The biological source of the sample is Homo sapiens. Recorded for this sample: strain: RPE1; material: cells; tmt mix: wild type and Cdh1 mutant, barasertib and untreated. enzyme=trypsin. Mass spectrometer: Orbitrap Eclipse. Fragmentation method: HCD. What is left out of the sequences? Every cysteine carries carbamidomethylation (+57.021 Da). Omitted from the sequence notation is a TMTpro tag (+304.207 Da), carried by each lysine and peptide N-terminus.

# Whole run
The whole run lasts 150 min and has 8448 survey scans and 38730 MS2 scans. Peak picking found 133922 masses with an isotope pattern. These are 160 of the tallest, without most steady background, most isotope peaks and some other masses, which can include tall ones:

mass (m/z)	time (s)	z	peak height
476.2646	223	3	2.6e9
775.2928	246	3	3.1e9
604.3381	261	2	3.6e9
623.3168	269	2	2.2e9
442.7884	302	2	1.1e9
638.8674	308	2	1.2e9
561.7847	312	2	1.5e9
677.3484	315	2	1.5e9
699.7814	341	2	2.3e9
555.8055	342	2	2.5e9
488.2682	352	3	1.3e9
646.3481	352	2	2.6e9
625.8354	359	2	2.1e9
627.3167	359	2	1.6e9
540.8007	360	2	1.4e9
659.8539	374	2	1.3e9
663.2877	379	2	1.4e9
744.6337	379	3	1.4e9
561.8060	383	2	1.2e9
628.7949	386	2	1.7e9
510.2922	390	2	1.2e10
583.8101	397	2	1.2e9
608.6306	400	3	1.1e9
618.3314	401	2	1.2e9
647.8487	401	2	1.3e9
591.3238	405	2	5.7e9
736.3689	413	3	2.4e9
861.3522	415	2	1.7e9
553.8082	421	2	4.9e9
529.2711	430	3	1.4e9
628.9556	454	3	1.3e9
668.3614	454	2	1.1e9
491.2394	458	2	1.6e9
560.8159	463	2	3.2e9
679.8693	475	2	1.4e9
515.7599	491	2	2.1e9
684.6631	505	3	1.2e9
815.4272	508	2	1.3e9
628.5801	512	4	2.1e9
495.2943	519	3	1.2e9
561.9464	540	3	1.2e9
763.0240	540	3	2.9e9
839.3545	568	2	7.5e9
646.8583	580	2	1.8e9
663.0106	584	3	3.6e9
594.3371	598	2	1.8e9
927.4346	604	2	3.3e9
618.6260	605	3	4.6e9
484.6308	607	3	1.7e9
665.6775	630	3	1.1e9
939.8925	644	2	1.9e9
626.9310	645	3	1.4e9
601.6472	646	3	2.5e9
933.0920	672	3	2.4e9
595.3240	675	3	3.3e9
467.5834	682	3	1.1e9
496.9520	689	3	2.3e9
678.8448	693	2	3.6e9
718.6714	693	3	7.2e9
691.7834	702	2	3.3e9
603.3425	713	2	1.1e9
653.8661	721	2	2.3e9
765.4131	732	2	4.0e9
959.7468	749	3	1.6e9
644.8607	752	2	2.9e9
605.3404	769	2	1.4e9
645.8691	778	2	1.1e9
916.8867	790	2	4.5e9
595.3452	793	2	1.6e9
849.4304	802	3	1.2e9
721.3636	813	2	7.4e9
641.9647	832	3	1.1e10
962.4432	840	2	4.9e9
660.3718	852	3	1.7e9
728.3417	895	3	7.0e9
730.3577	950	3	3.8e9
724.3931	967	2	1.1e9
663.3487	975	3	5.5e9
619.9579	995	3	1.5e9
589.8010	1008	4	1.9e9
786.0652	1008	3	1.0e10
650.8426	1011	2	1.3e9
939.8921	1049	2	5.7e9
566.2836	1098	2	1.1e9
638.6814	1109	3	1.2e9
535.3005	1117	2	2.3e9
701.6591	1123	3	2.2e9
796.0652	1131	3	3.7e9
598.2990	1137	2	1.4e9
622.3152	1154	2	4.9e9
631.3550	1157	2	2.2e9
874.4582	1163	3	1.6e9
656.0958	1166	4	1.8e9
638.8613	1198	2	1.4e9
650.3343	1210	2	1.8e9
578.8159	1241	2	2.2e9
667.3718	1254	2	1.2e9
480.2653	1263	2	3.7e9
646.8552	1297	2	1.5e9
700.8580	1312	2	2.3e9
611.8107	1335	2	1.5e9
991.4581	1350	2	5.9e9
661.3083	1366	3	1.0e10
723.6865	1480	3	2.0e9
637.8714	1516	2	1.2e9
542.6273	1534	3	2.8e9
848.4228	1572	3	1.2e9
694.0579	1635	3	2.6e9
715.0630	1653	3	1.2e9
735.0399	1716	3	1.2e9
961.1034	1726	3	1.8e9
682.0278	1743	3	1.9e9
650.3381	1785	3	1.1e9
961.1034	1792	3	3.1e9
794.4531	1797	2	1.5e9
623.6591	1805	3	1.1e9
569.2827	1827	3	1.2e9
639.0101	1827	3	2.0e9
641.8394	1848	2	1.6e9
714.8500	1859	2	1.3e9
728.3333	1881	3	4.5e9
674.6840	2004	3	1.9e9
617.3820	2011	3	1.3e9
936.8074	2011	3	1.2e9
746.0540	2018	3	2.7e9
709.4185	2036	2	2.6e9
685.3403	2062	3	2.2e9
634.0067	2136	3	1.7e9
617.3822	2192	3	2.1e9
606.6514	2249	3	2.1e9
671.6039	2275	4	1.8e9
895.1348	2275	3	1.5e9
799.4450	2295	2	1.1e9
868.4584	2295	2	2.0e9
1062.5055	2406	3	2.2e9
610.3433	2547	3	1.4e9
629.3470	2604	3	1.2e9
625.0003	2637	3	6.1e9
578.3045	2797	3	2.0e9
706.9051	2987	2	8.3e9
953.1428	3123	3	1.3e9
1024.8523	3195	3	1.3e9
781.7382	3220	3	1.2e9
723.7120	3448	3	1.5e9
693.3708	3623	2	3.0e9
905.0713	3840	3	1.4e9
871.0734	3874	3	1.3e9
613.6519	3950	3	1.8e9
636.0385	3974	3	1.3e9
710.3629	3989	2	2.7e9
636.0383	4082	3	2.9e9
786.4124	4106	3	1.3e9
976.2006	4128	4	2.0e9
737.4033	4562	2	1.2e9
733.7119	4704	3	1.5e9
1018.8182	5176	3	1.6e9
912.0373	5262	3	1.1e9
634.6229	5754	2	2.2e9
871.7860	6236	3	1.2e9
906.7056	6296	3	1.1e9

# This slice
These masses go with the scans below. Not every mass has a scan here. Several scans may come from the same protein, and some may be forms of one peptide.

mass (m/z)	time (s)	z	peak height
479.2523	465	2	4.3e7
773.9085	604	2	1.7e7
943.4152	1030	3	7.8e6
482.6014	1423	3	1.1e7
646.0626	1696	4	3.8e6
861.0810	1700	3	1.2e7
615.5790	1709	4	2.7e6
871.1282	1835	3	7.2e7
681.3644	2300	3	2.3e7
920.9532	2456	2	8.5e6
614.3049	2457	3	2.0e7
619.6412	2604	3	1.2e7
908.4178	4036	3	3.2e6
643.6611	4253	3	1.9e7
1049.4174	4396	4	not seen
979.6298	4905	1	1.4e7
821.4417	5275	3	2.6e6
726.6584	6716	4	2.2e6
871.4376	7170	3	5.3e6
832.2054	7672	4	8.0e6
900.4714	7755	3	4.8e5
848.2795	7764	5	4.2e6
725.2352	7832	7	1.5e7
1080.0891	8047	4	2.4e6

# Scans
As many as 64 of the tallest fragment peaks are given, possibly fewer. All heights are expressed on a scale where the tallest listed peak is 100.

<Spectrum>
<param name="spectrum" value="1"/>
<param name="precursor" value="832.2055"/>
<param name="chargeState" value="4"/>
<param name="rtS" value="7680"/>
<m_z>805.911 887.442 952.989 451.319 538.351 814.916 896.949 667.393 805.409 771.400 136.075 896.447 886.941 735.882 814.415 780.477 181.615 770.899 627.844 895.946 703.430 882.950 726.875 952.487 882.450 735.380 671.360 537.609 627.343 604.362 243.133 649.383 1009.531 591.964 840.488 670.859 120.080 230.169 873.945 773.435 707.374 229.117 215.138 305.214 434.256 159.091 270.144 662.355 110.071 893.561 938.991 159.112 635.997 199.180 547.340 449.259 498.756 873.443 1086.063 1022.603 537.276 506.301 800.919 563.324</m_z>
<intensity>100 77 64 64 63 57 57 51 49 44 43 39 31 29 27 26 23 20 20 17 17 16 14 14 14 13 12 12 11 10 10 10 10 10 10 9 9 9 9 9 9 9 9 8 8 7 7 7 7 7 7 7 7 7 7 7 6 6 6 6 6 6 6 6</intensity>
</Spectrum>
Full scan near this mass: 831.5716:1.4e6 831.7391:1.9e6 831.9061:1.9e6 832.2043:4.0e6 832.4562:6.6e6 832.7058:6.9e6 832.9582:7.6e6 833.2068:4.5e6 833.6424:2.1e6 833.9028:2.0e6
Sequences that fit:
1) EAVVHGLNESEASYLITSVELLESK (confidence 99%)
Source protein: Long-chain-fatty-acid--CoA ligase 4 (ACSL4, O60488)
Fragment annotation: 451.319: y1; 538.351: y2; 667.393: y3; 780.477: y4; 893.561: y5; 1022.603: y6; 434.256: b1; 604.362: b3; 703.430: b4; 840.488: b5; 449.259: b6++; 627.343: b9++; 670.859: b10++; 735.380: b11++; 770.899: b12++; 814.415: b13++; 895.946: b14++; 952.487: b15++; 649.383: y3-H2O; 805.409: b13-H2O++; 886.941: b14-H2O++; 215.138: internal IT; 229.117: internal VE; 243.133: internal EL; 110.071: Imm-H; 136.075: Imm-Y; 305.214: tag ion; 671.360: b10++ M+1

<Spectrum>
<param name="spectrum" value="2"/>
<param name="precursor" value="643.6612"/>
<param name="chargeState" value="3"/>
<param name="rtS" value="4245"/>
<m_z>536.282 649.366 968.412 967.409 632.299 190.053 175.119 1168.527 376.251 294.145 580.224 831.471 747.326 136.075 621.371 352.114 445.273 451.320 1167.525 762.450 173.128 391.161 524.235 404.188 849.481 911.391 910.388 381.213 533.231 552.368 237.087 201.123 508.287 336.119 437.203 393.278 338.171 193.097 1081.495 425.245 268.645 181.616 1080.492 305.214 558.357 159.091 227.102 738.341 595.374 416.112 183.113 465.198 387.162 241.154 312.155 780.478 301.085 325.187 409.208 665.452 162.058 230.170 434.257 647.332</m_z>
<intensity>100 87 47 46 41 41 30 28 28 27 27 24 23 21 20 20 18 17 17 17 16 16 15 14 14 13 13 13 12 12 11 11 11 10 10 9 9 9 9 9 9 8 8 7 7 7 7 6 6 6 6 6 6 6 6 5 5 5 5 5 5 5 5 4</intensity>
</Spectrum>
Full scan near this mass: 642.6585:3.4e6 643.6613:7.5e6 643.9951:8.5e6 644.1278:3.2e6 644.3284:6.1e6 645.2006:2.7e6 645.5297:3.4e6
Sequences that fit:
1) ACLISLGYDVENDR (confidence 99%)
Source protein: Alpha-actinin-4 (ACTN4, O43707)
Fragment annotation: 175.119: y1; 404.188: y3; 533.231: y4; 632.299: y5; 747.326: y6; 910.388: y7; 967.409: y8; 1080.492: y9; 1167.525: y10; 376.251: b1; 536.282: b2; 649.366: b3; 762.450: b4; 849.481: b5; 387.162: y3-NH3; 831.471: b5-H2O; 508.287: a2; 621.371: a3; 173.128: internal IS-CO; 183.113: internal IS-H2O; 201.123: internal IS; 336.119: internal GYD; 136.075: Imm-Y; 305.214: tag ion; 911.391: y7 M+1; 968.412: y8 M+1; 1081.495: y9 M+1

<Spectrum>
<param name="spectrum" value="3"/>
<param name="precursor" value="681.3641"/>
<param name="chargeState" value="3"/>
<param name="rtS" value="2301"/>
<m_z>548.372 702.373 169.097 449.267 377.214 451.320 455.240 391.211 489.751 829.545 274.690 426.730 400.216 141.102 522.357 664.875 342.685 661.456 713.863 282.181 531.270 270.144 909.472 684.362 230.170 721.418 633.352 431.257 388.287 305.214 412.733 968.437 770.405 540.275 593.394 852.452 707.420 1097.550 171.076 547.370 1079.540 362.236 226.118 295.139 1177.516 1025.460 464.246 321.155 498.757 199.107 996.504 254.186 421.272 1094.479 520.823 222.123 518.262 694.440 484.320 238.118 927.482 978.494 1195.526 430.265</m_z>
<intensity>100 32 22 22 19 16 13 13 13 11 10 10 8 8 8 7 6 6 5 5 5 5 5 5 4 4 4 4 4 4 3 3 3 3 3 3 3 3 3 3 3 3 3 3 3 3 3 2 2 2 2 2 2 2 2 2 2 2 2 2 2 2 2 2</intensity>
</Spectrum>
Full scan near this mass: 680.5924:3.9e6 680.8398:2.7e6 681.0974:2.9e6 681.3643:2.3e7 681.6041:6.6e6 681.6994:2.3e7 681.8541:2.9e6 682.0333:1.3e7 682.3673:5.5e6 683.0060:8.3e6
Sequences that fit:
1) GSPSS(+79.97)PAGSTPAIPK (confidence 98%)
Source protein: Zinc finger protein 532 (ZNF532, Q9HCE3)
Fragment annotation: 451.320: y1; 548.372: y2; 274.690: y2++; 661.456: y3; 829.545: y5; 362.236: b1; 449.267: b2; 633.352: b4; 968.437: b7; 1025.460: b8; 431.257: b2-H2O; 702.373: b5-H3PO4; 927.482: b8-H3PO4; 1094.479: b9-H2O; 1195.526: b10-H2O; 421.272: a2; 141.102: internal PA-CO; 169.097: internal PA; 199.107: internal TP; 226.118: internal PAG; 270.144: internal TPA; 282.181: internal PAI; 305.214: tag ion

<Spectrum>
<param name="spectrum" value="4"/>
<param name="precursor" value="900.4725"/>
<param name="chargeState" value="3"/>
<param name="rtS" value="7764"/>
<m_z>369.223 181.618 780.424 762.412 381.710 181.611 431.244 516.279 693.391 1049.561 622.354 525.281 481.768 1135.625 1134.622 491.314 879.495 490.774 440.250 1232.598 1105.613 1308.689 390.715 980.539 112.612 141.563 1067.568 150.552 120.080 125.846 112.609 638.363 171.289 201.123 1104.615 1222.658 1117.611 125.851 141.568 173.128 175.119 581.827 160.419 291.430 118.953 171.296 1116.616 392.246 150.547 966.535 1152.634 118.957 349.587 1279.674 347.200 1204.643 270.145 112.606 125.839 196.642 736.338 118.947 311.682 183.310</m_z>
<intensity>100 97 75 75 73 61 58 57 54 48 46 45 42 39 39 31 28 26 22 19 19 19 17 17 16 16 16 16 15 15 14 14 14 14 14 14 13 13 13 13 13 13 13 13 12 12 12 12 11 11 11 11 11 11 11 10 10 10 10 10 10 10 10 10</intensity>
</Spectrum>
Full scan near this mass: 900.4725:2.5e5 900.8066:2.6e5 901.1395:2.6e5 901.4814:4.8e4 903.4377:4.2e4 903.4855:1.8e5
Sequences that fit:
1) SVMASVTSLLSSPASAAVLSS(+79.97)PPR (confidence 90%)
2) SVMASVTSLLSSPASAAVLS(+79.97)SPPR (confidence 5%)
Source protein: Zinc finger protein 532 (ZNF532, Q9HCE3)
Fragment annotation for the leading candidate: 175.119: y1; 369.223: y3; 736.338: y6; 1232.598: y12; 392.246: b1; 491.314: b2; 622.354: b3; 693.391: b4; 780.424: b5; 879.495: b6; 980.539: b7; 1067.568: b8; 525.281: y5-H3PO4; 638.363: y6-H3PO4; 966.535: y10-H3PO4; 1134.622: y12-H3PO4; 1308.689: y14-H3PO4; 762.412: b5-H2O; 1049.561: b8-H2O; 173.128: internal VT-CO; 201.123: internal VT; 1135.625: y12-H3PO4 M+1

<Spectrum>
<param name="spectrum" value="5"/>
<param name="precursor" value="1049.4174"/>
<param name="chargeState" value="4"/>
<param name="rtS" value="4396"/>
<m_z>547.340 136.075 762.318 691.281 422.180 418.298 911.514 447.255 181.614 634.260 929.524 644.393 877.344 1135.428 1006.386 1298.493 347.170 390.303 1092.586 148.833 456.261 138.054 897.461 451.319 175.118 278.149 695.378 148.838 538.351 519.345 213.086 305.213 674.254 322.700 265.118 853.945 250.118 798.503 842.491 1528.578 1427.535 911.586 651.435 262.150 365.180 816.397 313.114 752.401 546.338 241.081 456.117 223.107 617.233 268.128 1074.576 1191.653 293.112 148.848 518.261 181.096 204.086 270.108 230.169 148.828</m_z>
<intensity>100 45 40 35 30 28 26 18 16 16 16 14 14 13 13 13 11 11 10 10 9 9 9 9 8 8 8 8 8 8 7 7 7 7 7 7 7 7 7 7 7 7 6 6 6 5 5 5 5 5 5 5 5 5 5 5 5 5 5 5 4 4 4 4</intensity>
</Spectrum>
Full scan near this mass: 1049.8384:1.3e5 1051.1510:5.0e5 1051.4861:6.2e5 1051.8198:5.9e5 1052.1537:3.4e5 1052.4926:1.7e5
Sequences that fit:
1) IEPPTSYVS(+79.97)DGCADGEESDCLTEYEEDAGPDCSR (confidence 60%)
2) IEPPTSYVSDGCADGEES(+79.97)DCLTEYEEDAGPDCSR (confidence 35%)
Source protein: Patatin-like phospholipase domain-containing protein 6 (PNPLA6, Q8IY17)
Fragment annotation for the leading candidate: 175.118: y1; 262.150: y2; 422.180: y3; 634.260: y5; 691.281: y6; 762.318: y7; 877.344: y8; 1006.386: y9; 1135.428: y10; 1298.493: y11; 1427.535: y12; 1528.578: y13; 418.298: b1; 547.340: b2; 644.393: b3; 842.491: b5; 929.524: b6; 1092.586: b7; 1191.653: b8; 617.233: y5-NH3; 674.254: y6-NH3; 911.514: b6-H2O; 1074.576: b7-H2O; 390.303: a1; 519.345: a2; 213.086: internal PD; 265.118: internal EY-CO; 270.108: internal GPD; 293.112: internal EY; 136.075: Imm-Y; 305.213: tag ion

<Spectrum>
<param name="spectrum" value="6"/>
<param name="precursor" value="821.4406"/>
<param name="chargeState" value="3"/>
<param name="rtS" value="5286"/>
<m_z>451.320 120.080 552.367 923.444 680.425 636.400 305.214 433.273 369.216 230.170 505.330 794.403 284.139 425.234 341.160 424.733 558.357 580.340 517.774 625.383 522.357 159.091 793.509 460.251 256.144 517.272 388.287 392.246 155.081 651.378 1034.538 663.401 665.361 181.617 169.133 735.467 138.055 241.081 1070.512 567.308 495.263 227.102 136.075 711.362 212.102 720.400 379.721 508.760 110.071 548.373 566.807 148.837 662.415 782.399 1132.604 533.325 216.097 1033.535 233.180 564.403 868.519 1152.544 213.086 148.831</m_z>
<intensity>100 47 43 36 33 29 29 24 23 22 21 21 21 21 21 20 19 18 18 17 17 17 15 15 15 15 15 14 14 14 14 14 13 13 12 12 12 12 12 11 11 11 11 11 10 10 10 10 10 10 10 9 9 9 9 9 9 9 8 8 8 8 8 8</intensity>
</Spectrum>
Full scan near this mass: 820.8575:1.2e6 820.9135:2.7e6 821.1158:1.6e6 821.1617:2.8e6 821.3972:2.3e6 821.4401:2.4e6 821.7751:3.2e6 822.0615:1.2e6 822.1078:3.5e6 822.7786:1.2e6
Sequences that fit:
1) QFAS(+79.97)QANVVGPWIQTK (confidence 99%)
Source protein: Alpha-actinin-4 (ACTN4, O43707)
Fragment annotation: 451.320: y1; 552.367: y2; 680.425: y3; 793.509: y4; 433.273: b1; 580.340: b2; 651.378: b3; 662.415: y3-H2O; 663.401: y3-NH3; 720.400: b4-H3PO4; 1033.535: b7-H3PO4; 1132.604: b8-H3PO4; 341.160: internal GPW; 120.080: Imm-F; 159.091: Imm-W; 305.214: tag ion

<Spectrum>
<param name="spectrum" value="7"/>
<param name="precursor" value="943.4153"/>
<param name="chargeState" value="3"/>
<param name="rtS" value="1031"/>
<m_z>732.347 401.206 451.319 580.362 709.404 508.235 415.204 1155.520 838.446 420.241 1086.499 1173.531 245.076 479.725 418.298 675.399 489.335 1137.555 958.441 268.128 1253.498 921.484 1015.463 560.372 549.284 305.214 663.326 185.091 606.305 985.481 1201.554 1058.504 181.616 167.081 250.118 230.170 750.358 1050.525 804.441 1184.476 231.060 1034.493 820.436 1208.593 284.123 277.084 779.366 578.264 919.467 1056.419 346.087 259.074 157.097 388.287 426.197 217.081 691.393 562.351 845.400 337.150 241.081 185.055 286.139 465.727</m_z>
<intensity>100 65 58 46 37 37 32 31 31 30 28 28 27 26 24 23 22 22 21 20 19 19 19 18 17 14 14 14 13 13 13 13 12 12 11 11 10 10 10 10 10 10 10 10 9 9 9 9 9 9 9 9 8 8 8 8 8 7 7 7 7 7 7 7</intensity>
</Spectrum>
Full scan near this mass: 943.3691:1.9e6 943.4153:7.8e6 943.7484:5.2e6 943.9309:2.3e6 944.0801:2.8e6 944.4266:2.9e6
Sequences that fit:
1) DEGGS(+79.97)PEGASPSTASEM(+15.99)EEEK (confidence 99%)
Source protein: Patatin-like phospholipase domain-containing protein 6 (PNPLA6, Q8IY17)
Fragment annotation: 451.319: y1; 580.362: y2; 709.404: y3; 838.446: y4; 985.481: y5; 1201.554: y7; 779.366: y11++; 420.241: b1; 549.284: b2; 606.305: b3; 663.326: b4; 1056.419: b7; 1184.476: b9; 562.351: y2-H2O; 691.393: y3-H2O; 820.436: y4-H2O; 921.484: y5-CH4SO; 1050.525: y6-CH4SO; 1137.555: y7-CH4SO; 1208.593: y8-CH4SO; 732.347: b5-H3PO4; 958.441: b7-H3PO4; 1015.463: b8-H3PO4; 1086.499: b9-H3PO4; 1173.531: b10-H3PO4; 1253.498: b10-H2O; 157.097: internal SP-CO; 167.081: internal SP-H2O; 185.091: internal SP; 217.081: internal SE; 259.074: internal EM(+15.99)-H2O; 268.128: internal PST-H2O; 277.084: internal EM(+15.99); 284.123: internal PEG; 286.139: internal PST; 305.214: tag ion

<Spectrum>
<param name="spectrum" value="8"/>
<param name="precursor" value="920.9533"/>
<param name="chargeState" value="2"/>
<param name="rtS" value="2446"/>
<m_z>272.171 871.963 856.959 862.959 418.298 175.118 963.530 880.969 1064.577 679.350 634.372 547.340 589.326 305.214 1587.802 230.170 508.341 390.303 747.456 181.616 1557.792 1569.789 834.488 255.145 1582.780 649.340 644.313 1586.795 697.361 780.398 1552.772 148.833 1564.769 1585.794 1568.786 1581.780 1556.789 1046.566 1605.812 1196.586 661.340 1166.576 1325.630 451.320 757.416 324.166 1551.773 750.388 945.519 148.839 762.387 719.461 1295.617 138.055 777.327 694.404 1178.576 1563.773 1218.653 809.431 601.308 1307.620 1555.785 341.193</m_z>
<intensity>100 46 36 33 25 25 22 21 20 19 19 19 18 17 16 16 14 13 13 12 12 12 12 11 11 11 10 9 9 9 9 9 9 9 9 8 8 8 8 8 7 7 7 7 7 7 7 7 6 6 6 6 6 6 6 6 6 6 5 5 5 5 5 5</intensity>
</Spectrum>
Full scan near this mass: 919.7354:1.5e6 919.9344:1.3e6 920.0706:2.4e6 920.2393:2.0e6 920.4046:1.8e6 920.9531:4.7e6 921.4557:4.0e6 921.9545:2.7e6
Sequences that fit:
1) LESLSETPGPSS(+79.97)PR (confidence 98%)
Source protein: Rho guanine nucleotide exchange factor 5 (ARHGEF5, Q12774)
Fragment annotation: 175.118: y1; 272.171: y2; 777.327: y7; 418.298: b1; 547.340: b2; 634.372: b3; 747.456: b4; 834.488: b5; 963.530: b6; 1064.577: b7; 1218.653: b9; 255.145: y2-NH3; 341.193: y3-H3PO4; 679.350: y7-H3PO4; 780.398: y8-H3PO4; 1196.586: y12-H3PO4; 1325.630: y13-H3PO4; 945.519: b6-H2O; 1046.566: b7-H2O; 390.303: a1; 719.461: a4; 871.963: p-H3PO4++; 305.214: tag ion

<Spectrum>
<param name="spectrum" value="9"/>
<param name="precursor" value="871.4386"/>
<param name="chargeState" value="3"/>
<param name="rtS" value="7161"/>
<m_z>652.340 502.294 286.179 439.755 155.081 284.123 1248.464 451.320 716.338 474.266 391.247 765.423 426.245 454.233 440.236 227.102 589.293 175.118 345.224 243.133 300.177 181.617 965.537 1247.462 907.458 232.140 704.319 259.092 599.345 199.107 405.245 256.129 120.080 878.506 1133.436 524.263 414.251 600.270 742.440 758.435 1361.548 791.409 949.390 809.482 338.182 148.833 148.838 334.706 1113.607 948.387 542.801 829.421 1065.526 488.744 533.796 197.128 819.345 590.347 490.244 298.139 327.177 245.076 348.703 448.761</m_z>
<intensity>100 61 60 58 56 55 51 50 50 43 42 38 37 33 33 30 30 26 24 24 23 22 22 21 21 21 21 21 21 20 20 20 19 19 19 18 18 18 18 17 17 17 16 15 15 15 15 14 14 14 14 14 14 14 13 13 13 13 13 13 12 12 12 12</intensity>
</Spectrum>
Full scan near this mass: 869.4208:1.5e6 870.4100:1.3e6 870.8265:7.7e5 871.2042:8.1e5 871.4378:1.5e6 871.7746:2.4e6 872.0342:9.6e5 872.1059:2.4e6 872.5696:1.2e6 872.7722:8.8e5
Sequences that fit:
1) GAS(+79.97)PPISAIEEFSIIPEAPM(+15.99)R (confidence 90%)
Source protein: Rho guanine nucleotide exchange factor 5 (ARHGEF5, Q12774) (or a close relative)
Fragment annotation: 175.118: y1; 490.244: y4; 716.338: y6; 829.421: y7; 600.270: b3; 907.458: b6; 1065.526: b8; 426.245: y4-CH4SO; 652.340: y6-CH4SO; 765.423: y7-CH4SO; 878.506: y8-CH4SO; 965.537: y9-CH4SO; 502.294: b3-H3PO4; 599.345: b4-H3PO4; 809.482: b6-H3PO4; 120.080: Imm-F

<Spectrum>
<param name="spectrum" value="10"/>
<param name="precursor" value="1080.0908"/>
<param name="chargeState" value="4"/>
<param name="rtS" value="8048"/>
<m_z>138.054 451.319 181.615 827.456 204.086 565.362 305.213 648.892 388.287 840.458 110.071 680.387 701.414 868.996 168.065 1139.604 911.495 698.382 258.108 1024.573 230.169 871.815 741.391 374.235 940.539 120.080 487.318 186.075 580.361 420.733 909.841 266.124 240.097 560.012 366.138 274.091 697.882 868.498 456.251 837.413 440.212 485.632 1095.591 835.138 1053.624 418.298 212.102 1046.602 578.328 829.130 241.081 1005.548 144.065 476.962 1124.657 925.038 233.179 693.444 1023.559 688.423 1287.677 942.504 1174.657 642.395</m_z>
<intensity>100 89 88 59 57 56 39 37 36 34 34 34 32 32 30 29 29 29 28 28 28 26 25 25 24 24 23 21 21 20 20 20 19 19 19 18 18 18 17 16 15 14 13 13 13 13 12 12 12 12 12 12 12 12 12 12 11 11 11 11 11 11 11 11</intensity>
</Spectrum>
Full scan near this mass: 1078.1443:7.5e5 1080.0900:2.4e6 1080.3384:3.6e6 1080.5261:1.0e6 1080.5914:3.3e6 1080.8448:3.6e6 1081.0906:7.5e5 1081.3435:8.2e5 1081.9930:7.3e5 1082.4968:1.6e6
Sequences that fit:
1) S(+79.97)IVDYKPNLDLLEQQHQLIQEALIFDNK (confidence 90%)
Source protein: Alpha-actinin-4 (ACTN4, O43707)
Fragment annotation: 451.319: y1; 565.362: y2; 680.387: y3; 827.456: y4; 940.539: y5; 1053.624: y6; 1124.657: y7; 868.498: y12++; 697.882: b6++; 487.318: b2-H3PO4; 701.414: b4-H3PO4; 648.892: b6-H3PO4++; 925.038: b11-H3PO4++; 440.212: internal PNLD; 110.071: Imm-H; 120.080: Imm-F; 305.213: tag ion; 698.382: b6++ M+1; 868.996: y12++ M+1

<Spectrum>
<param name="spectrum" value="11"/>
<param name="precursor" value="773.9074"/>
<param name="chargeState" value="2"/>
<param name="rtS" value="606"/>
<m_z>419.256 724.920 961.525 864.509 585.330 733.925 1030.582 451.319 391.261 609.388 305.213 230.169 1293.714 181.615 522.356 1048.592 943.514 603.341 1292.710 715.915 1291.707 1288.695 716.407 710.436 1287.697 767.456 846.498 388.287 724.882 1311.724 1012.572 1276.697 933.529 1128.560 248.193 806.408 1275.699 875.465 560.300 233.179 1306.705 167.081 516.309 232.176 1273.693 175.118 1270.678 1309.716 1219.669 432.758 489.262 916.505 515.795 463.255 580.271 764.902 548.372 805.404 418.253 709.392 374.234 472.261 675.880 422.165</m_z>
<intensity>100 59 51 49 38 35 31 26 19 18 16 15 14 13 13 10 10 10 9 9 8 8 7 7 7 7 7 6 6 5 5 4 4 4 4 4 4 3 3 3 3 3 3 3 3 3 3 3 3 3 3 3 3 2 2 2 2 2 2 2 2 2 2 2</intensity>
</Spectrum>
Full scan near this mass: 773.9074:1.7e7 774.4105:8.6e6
Sequences that fit:
1) NPS(+79.97)PGTSAK (confidence 99%)
Source protein: 1-phosphatidylinositol 4,5-bisphosphate phosphodiesterase epsilon-1 (PLCE1, Q9P212)
Fragment annotation: 451.319: y1; 522.356: y2; 609.388: y3; 710.436: y4; 767.456: y5; 864.509: y6; 432.758: y6++; 1128.560: y8; 419.256: b1; 516.309: b2; 846.498: y6-H2O; 933.529: y7-H3PO4; 1030.582: y8-H3PO4; 515.795: y8-H3PO4++; 585.330: b3-H3PO4; 391.261: a1; 724.920: p-H3PO4++; 764.902: p-H2O++; 305.213: tag ion

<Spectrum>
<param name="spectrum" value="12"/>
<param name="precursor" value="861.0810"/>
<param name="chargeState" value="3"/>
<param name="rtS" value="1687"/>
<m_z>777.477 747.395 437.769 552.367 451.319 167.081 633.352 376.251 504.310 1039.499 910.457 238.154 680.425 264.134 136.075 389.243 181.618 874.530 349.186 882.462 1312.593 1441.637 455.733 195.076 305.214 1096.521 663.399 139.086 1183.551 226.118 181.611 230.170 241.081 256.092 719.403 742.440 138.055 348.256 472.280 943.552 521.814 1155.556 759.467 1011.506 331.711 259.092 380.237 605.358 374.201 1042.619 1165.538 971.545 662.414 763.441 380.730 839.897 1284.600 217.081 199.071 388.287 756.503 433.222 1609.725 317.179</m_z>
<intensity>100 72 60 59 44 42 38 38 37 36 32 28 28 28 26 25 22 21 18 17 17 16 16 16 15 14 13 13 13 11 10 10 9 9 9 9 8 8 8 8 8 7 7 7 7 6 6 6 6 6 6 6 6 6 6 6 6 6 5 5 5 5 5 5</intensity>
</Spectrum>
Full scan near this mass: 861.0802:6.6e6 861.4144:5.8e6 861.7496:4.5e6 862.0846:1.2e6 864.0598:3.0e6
Sequences that fit:
1) AQENYEGSEEVS(+79.97)PPQTK (confidence 99%)
Source protein: Ubiquitin carboxyl-terminal hydrolase 9X (USP9X, Q93008)
Fragment annotation: 451.319: y1; 552.367: y2; 680.425: y3; 777.477: y4; 389.243: y4++; 874.530: y5; 437.769: y5++; 376.251: b1; 504.310: b2; 633.352: b3; 747.395: b4; 910.457: b5; 1039.499: b6; 1096.521: b7; 1183.551: b8; 1312.593: b9; 1441.637: b10; 662.414: y3-H2O; 663.399: y3-NH3; 331.711: y3-H2O++; 759.467: y4-H2O; 380.237: y4-H2O++; 380.730: y4-NH3++; 943.552: y6-H3PO4; 472.280: y6-H3PO4++; 1042.619: y7-H3PO4; 521.814: y7-H3PO4++; 1165.538: b8-H2O; 1609.725: b12-H3PO4; 348.256: a1; 605.358: a3; 719.403: a4; 882.462: a5; 1011.506: a6; 1155.556: a8; 1284.600: a9; 199.071: internal SE-H2O; 217.081: internal SE; 226.118: internal PQ; 241.081: internal EE-H2O; 259.092: internal EE; 136.075: Imm-Y; 305.214: tag ion

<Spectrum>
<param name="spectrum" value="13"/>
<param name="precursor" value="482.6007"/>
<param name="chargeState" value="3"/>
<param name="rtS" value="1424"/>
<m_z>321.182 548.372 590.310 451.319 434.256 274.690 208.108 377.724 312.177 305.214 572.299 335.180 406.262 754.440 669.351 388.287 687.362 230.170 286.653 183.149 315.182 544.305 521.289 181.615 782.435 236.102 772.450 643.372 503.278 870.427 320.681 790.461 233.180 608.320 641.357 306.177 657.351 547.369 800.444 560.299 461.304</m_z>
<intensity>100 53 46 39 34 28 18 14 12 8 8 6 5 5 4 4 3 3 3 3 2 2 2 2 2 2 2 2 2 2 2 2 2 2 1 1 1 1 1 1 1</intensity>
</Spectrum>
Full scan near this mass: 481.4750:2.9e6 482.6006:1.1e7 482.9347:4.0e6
Sequences that fit:
1) ESS(+79.97)PLPK (confidence 98%)
Source protein: Zinc finger protein 532 (ZNF532, Q9HCE3)
Fragment annotation: 451.319: y1; 548.372: y2; 274.690: y2++; 434.256: b1; 521.289: b2; 503.278: b2-H2O; 590.310: b3-H3PO4; 687.362: b4-H3PO4; 800.444: b5-H3PO4; 406.262: a1; 305.214: tag ion

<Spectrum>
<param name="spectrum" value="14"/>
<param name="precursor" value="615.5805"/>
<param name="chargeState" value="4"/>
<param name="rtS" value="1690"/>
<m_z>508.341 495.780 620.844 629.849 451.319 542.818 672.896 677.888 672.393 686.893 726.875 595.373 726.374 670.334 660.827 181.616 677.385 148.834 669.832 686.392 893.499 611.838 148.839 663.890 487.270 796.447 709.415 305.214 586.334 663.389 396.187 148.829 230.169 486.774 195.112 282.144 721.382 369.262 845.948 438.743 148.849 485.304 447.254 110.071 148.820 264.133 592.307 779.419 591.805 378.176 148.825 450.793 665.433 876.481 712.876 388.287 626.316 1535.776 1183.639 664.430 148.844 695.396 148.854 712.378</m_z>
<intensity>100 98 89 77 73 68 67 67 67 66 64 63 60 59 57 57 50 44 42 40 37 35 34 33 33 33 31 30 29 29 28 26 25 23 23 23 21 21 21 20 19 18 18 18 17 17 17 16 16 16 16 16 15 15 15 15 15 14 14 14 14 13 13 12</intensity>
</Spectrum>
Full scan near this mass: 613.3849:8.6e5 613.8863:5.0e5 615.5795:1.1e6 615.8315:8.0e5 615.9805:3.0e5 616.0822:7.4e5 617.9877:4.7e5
Sequences that fit:
1) KYS(+79.97)DSSLPPSNSGK (confidence 99%)
Source protein: AT-rich interactive domain-containing protein 2 (ARID2, Q68CP9)
Fragment annotation: 451.319: y1; 508.341: y2; 595.373: y3; 709.415: y4; 796.447: y5; 893.499: y6; 447.254: y6++; 495.780: y7++; 369.262: b1++; 450.793: b2++; 591.805: b4++; 779.419: y5-NH3; 876.481: y6-NH3; 438.743: y6-NH3++; 486.774: y7-H2O++; 487.270: y7-NH3++; 485.304: b3-H3PO4++; 542.818: b4-H3PO4++; 586.334: b5-H3PO4++; 626.316: b5-H2O++; 629.849: b6-H3PO4++; 669.832: b6-H2O++; 686.392: b7-H3PO4++; 726.374: b7-H2O++; 195.112: internal PP; 264.133: internal PPS-H2O; 282.144: internal PPS; 396.187: internal PPSN; 305.214: tag ion; 592.307: b4++ M+1; 670.334: b6-H2O++ M+1; 686.893: b7-H3PO4++ M+1; 726.875: b7-H2O++ M+1

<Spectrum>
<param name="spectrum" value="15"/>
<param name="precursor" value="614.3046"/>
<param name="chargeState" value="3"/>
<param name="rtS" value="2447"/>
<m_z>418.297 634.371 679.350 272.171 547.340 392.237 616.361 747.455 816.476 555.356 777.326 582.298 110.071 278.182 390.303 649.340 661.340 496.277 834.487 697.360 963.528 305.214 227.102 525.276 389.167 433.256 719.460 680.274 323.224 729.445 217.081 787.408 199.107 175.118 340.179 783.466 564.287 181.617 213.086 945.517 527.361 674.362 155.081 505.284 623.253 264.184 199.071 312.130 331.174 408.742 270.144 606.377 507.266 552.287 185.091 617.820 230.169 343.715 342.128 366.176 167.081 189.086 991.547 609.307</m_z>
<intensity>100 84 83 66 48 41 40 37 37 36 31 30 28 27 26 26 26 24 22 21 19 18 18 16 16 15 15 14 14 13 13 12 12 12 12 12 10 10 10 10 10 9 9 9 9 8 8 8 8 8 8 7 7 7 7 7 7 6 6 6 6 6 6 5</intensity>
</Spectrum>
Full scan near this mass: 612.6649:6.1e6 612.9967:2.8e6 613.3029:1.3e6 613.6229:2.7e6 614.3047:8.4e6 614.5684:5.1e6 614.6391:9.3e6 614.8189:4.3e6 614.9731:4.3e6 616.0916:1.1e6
Same neutral mass as scan 8, at another charge and at about the same time. Shared peaks include scan 8's b2, b3, b4, b5, b6, y1, y2 and y7.
Sequences that fit:
1) LESLSETPGPSS(+79.97)PR (confidence 90%)
2) LESLSETPGPS(+79.97)SPR (confidence 5%)
Source protein: Rho guanine nucleotide exchange factor 5 (ARHGEF5, Q12774)
Fragment annotation for the leading candidate: 175.118: y1; 272.171: y2; 623.253: y5; 312.130: y5++; 680.274: y6; 777.326: y7; 389.167: y7++; 418.297: b1; 547.340: b2; 634.371: b3; 747.455: b4; 834.487: b5; 963.528: b6; 525.276: y5-H3PO4; 582.298: y6-H3PO4; 679.350: y7-H3PO4; 340.179: y7-H3PO4++; 616.361: b3-H2O; 729.445: b4-H2O; 816.476: b5-H2O; 945.517: b6-H2O; 390.303: a1; 606.377: a3; 719.460: a4; 155.081: internal PG; 167.081: internal PS-H2O; 185.091: internal PS; 189.086: internal ES-CO; 199.071: internal ES-H2O; 199.107: internal TP; 217.081: internal ES; 305.214: tag ion

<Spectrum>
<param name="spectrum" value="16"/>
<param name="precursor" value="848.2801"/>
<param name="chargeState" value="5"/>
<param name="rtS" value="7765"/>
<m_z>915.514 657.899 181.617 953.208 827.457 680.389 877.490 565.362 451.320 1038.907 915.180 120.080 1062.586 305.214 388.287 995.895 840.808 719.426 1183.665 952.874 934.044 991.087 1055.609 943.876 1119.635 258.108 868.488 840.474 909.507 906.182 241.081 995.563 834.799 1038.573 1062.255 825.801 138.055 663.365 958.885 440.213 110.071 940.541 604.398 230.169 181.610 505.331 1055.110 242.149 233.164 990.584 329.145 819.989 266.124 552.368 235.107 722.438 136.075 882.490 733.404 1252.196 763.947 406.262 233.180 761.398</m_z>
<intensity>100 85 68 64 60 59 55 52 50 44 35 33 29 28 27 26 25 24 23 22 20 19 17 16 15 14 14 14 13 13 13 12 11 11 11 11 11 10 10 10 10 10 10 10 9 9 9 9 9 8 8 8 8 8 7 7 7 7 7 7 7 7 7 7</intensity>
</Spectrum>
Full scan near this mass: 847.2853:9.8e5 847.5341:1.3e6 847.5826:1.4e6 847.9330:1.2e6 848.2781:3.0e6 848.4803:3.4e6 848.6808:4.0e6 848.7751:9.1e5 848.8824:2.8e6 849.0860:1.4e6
Relative to scan 10, this peptide measures about 79.97 Da lighter. The peaks in common include scan 10's y1, y2, y3, y4 and y5. Shifted by that mass, divided by the ion's charge: that scan's b6++ to 657.899.
Sequences that fit:
1) SIVDYKPNLDLLEQQHQLIQEALIFDNK (confidence 99%)
Source protein: Alpha-actinin-4 (ACTN4, O43707)
Fragment annotation: 451.320: y1; 565.362: y2; 680.389: y3; 827.457: y4; 940.541: y5; 505.331: b2; 604.398: b3; 719.426: b4; 882.490: b5; 657.899: b6++; 819.989: b9++; 934.044: b11++; 990.584: b12++; 1055.110: b13++; 834.799: b16+++; 915.180: b18+++; 952.874: b19+++; 995.563: b20+++; 1038.573: b21+++; 1062.255: b22+++; 663.365: y3-NH3; 242.149: internal QL; 258.108: internal EQ; 266.124: internal QH; 329.145: internal QEA; 440.213: internal PNLD; 110.071: Imm-H; 120.080: Imm-F; 136.075: Imm-Y; 305.214: tag ion; 915.514: b18+++ M+1; 953.208: b19+++ M+1; 991.087: b12++ M+1; 995.895: b20+++ M+1; 1055.609: b13++ M+1; 1062.586: b22+++ M+1

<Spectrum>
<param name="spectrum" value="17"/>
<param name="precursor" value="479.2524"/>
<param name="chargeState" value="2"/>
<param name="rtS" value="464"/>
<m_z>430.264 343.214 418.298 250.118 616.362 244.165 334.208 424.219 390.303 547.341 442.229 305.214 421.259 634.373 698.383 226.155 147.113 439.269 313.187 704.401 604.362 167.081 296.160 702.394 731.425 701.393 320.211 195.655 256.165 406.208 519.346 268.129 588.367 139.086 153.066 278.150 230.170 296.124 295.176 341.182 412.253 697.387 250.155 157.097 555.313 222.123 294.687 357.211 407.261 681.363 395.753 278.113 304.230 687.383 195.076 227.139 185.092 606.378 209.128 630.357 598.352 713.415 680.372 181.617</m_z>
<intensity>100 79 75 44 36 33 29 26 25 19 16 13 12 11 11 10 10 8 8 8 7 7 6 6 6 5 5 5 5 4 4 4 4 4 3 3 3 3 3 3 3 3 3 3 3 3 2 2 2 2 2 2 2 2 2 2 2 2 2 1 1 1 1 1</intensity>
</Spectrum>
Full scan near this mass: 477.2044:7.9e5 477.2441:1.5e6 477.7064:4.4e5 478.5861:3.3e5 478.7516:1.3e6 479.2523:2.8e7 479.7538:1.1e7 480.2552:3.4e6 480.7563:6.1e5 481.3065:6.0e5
Sequences that fit: no confident match

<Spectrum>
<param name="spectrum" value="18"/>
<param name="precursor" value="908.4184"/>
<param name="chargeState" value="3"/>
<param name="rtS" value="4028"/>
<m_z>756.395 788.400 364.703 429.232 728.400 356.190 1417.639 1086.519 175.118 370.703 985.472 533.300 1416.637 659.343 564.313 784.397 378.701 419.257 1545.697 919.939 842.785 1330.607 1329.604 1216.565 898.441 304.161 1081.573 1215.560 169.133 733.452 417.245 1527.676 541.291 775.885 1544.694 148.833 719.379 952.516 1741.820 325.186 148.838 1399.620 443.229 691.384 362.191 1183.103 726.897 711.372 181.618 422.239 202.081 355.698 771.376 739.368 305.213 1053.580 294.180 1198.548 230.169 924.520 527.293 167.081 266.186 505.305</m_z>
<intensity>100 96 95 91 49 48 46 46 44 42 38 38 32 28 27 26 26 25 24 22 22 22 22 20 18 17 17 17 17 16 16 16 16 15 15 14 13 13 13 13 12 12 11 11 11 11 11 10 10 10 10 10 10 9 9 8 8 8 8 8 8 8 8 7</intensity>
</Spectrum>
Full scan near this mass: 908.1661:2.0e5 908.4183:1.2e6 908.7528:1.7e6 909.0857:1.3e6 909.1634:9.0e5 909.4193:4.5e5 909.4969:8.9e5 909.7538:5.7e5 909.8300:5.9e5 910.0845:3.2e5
Sequences that fit:
1) NNWS(+79.97)PPVQSNETSNGYFLER (confidence 99%)
Source protein: Ubiquitin carboxyl-terminal hydrolase 9X (USP9X, Q93008)
Fragment annotation: 175.118: y1; 304.161: y2; 417.245: y3; 564.313: y4; 784.397: y6; 898.441: y7; 985.472: y8; 1086.519: y9; 1215.560: y10; 1329.604: y11; 1416.637: y12; 1544.694: y13; 419.257: b1; 533.300: b2; 719.379: b3; 1399.620: y12-NH3; 1527.676: y13-NH3; 788.400: b4-H3PO4; 1081.573: b7-H3PO4; 505.305: a2; 691.384: a3; 294.180: internal PPV; 325.186: internal PVQ; 422.239: internal PPVQ; 305.213: tag ion; 1216.565: y10 M+1; 1330.607: y11 M+1; 1417.639: y12 M+1; 1545.697: y13 M+1

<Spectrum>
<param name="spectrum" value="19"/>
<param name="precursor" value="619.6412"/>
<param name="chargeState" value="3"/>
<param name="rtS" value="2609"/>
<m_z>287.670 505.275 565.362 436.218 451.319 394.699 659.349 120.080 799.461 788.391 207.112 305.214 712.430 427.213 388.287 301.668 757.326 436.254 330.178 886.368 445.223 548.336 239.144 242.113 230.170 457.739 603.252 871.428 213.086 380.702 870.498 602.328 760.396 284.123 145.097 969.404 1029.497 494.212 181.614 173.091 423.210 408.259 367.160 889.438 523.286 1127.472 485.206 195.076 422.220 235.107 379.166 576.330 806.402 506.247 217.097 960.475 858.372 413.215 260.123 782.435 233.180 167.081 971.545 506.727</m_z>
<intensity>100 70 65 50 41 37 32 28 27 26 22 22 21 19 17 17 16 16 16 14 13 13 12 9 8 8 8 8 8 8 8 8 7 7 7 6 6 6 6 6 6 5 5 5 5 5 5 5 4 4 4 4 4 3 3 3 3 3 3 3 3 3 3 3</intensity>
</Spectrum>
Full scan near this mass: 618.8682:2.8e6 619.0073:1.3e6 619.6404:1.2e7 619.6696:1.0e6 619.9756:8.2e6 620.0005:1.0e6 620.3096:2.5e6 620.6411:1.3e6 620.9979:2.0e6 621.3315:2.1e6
Sequences that fit:
1) MS(+79.97)PGETASFNK (confidence 99%)
Source protein: 1-phosphatidylinositol 4,5-bisphosphate phosphodiesterase epsilon-1 (PLCE1, Q9P212)
Fragment annotation: 451.319: y1; 565.362: y2; 712.430: y3; 799.461: y4; 870.498: y5; 971.545: y6; 436.254: b1; 603.252: b2; 757.326: b4; 886.368: b5; 548.336: y2-NH3; 782.435: y4-NH3; 505.275: b2-H3PO4; 602.328: b3-H3PO4; 659.349: b4-H3PO4; 788.391: b5-H3PO4; 889.438: b6-H3PO4; 969.404: b6-H2O; 960.475: b7-H3PO4; 1127.472: b8-H2O; 408.259: a1; 858.372: a5; 145.097: internal TA-CO; 173.091: internal TA; 207.112: internal SF-CO; 217.097: internal SF-H2O; 235.107: internal SF; 242.113: internal TAS-H2O; 260.123: internal TAS; 284.123: internal PGE; 120.080: Imm-F; 305.214: tag ion

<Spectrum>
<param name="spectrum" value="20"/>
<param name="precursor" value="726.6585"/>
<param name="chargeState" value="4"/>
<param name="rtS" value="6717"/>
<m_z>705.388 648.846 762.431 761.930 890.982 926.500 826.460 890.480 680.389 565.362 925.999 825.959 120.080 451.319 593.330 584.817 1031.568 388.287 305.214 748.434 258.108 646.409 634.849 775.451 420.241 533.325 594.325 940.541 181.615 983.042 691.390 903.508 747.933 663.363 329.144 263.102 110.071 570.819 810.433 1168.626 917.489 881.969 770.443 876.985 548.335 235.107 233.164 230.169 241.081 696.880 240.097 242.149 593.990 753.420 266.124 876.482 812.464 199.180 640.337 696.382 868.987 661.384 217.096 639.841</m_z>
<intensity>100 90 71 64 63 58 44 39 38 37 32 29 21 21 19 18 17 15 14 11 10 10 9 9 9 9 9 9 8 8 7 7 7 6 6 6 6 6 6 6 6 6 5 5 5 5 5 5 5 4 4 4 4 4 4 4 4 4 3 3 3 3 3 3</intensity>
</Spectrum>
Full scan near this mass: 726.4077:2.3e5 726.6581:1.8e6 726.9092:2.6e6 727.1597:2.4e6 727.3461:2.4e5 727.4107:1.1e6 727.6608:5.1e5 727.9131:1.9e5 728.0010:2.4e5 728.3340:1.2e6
Relative to scan 16, the neutral mass is about 1333.76 Da lighter. The peaks in common include scan 16's y1, y2, y3 and y5.
Sequences that fit:
1) DLLEQQHQLIQEALIFDNK (confidence 99%)
Source protein: Alpha-actinin-4 (ACTN4, O43707)
Fragment annotation: 451.319: y1; 565.362: y2; 680.389: y3; 940.541: y5; 691.390: y9++; 747.933: y10++; 420.241: b1; 533.325: b2; 646.409: b3; 775.451: b4; 903.508: b5; 1031.568: b6; 1168.626: b7; 584.817: b7++; 648.846: b8++; 705.388: b9++; 761.930: b10++; 825.959: b11++; 890.480: b12++; 925.999: b13++; 548.335: y2-NH3; 663.363: y3-NH3; 810.433: y4-NH3; 639.841: b8-H2O++; 640.337: b8-NH3++; 696.382: b9-H2O++; 696.880: b9-NH3++; 881.969: b12-NH3++; 917.489: b13-NH3++; 235.107: internal FD-CO; 240.097: internal EQ-H2O; 242.149: internal QL; 258.108: internal EQ; 263.102: internal FD; 266.124: internal QH; 329.144: internal QEA; 110.071: Imm-H; 120.080: Imm-F; 305.214: tag ion; 748.434: y10++ M+1; 762.431: b10++ M+1; 826.460: b11++ M+1; 890.982: b12++ M+1; 926.500: b13++ M+1

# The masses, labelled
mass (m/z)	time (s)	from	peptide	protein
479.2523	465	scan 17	unknown	-
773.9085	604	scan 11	NPS(+79.97)PGTSAK	PLCE1
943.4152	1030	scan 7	DEGGS(+79.97)PEGASPSTASEM(+15.99)EEEK	PNPLA6
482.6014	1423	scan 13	ESS(+79.97)PLPK	ZNF532
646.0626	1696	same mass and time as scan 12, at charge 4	AQENYEGSEEVS(+79.97)PPQTK	USP9X
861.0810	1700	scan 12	AQENYEGSEEVS(+79.97)PPQTK	USP9X
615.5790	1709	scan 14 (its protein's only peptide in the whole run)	KYS(+79.97)DSSLPPSNSGK	ARID2 (rests on one peptide)
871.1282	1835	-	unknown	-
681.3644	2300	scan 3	GSPSS(+79.97)PAGSTPAIPK	ZNF532
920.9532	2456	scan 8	LESLSETPGPSS(+79.97)PR	ARHGEF5
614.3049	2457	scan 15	LESLSETPGPSS(+79.97)PR (site uncertain)	ARHGEF5
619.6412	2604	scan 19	MS(+79.97)PGETASFNK	PLCE1
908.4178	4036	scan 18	NNWS(+79.97)PPVQSNETSNGYFLER	USP9X
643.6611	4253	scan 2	ACLISLGYDVENDR	ACTN4
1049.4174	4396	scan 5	IEPPTSYVS(+79.97)DGCADGEESDCLTEYEEDAGPDCSR (site uncertain)	PNPLA6
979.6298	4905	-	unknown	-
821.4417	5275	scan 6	QFAS(+79.97)QANVVGPWIQTK	ACTN4
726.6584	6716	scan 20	DLLEQQHQLIQEALIFDNK	ACTN4
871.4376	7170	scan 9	GAS(+79.97)PPISAIEEFSIIPEAPM(+15.99)R	ARHGEF5 (or a close relative)
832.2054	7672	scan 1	EAVVHGLNESEASYLITSVELLESK	ACSL4
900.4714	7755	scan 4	SVMASVTSLLSSPASAAVLSS(+79.97)PPR (site uncertain)	ZNF532
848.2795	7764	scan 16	SIVDYKPNLDLLEQQHQLIQEALIFDNK	ACTN4
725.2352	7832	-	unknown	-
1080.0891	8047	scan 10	S(+79.97)IVDYKPNLDLLEQQHQLIQEALIFDNK	ACTN4

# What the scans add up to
- Scans 2, 6, 10, 16 and 20: 4 peptides of Alpha-actinin-4 (ACTN4, O43707). These scans cover residues 653-668, 696-723 and 792-805 of its 911 residues.
- Scans 3, 4 and 13: 3 peptides of Zinc finger protein 532 (ZNF532, Q9HCE3). These scans cover residues 296-302, 346-360 and 398-421 of its 1301 residues.
- Scans 5 and 7: 2 peptides of Patatin-like phospholipase domain-containing protein 6 (PNPLA6, Q8IY17). These scans cover residues 1301-1355 of its 1375 residues.
- Scans 8, 9 and 15: 2 peptides of Rho guanine nucleotide exchange factor 5 (ARHGEF5, Q12774). These scans cover residues 9-29 and 1115-1128 of its 1597 residues. 1 of the peptides could also come from a close relative.
- Scans 11 and 19: 2 peptides of 1-phosphatidylinositol 4,5-bisphosphate phosphodiesterase epsilon-1 (PLCE1, Q9P212). These scans cover residues 1058-1066 and 1708-1718 of its 2302 residues.
- Scans 12 and 18: 2 peptides of Ubiquitin carboxyl-terminal hydrolase 9X (USP9X, Q93008). These scans cover residues 2440-2459 and 2536-2552 of its 2554 residues.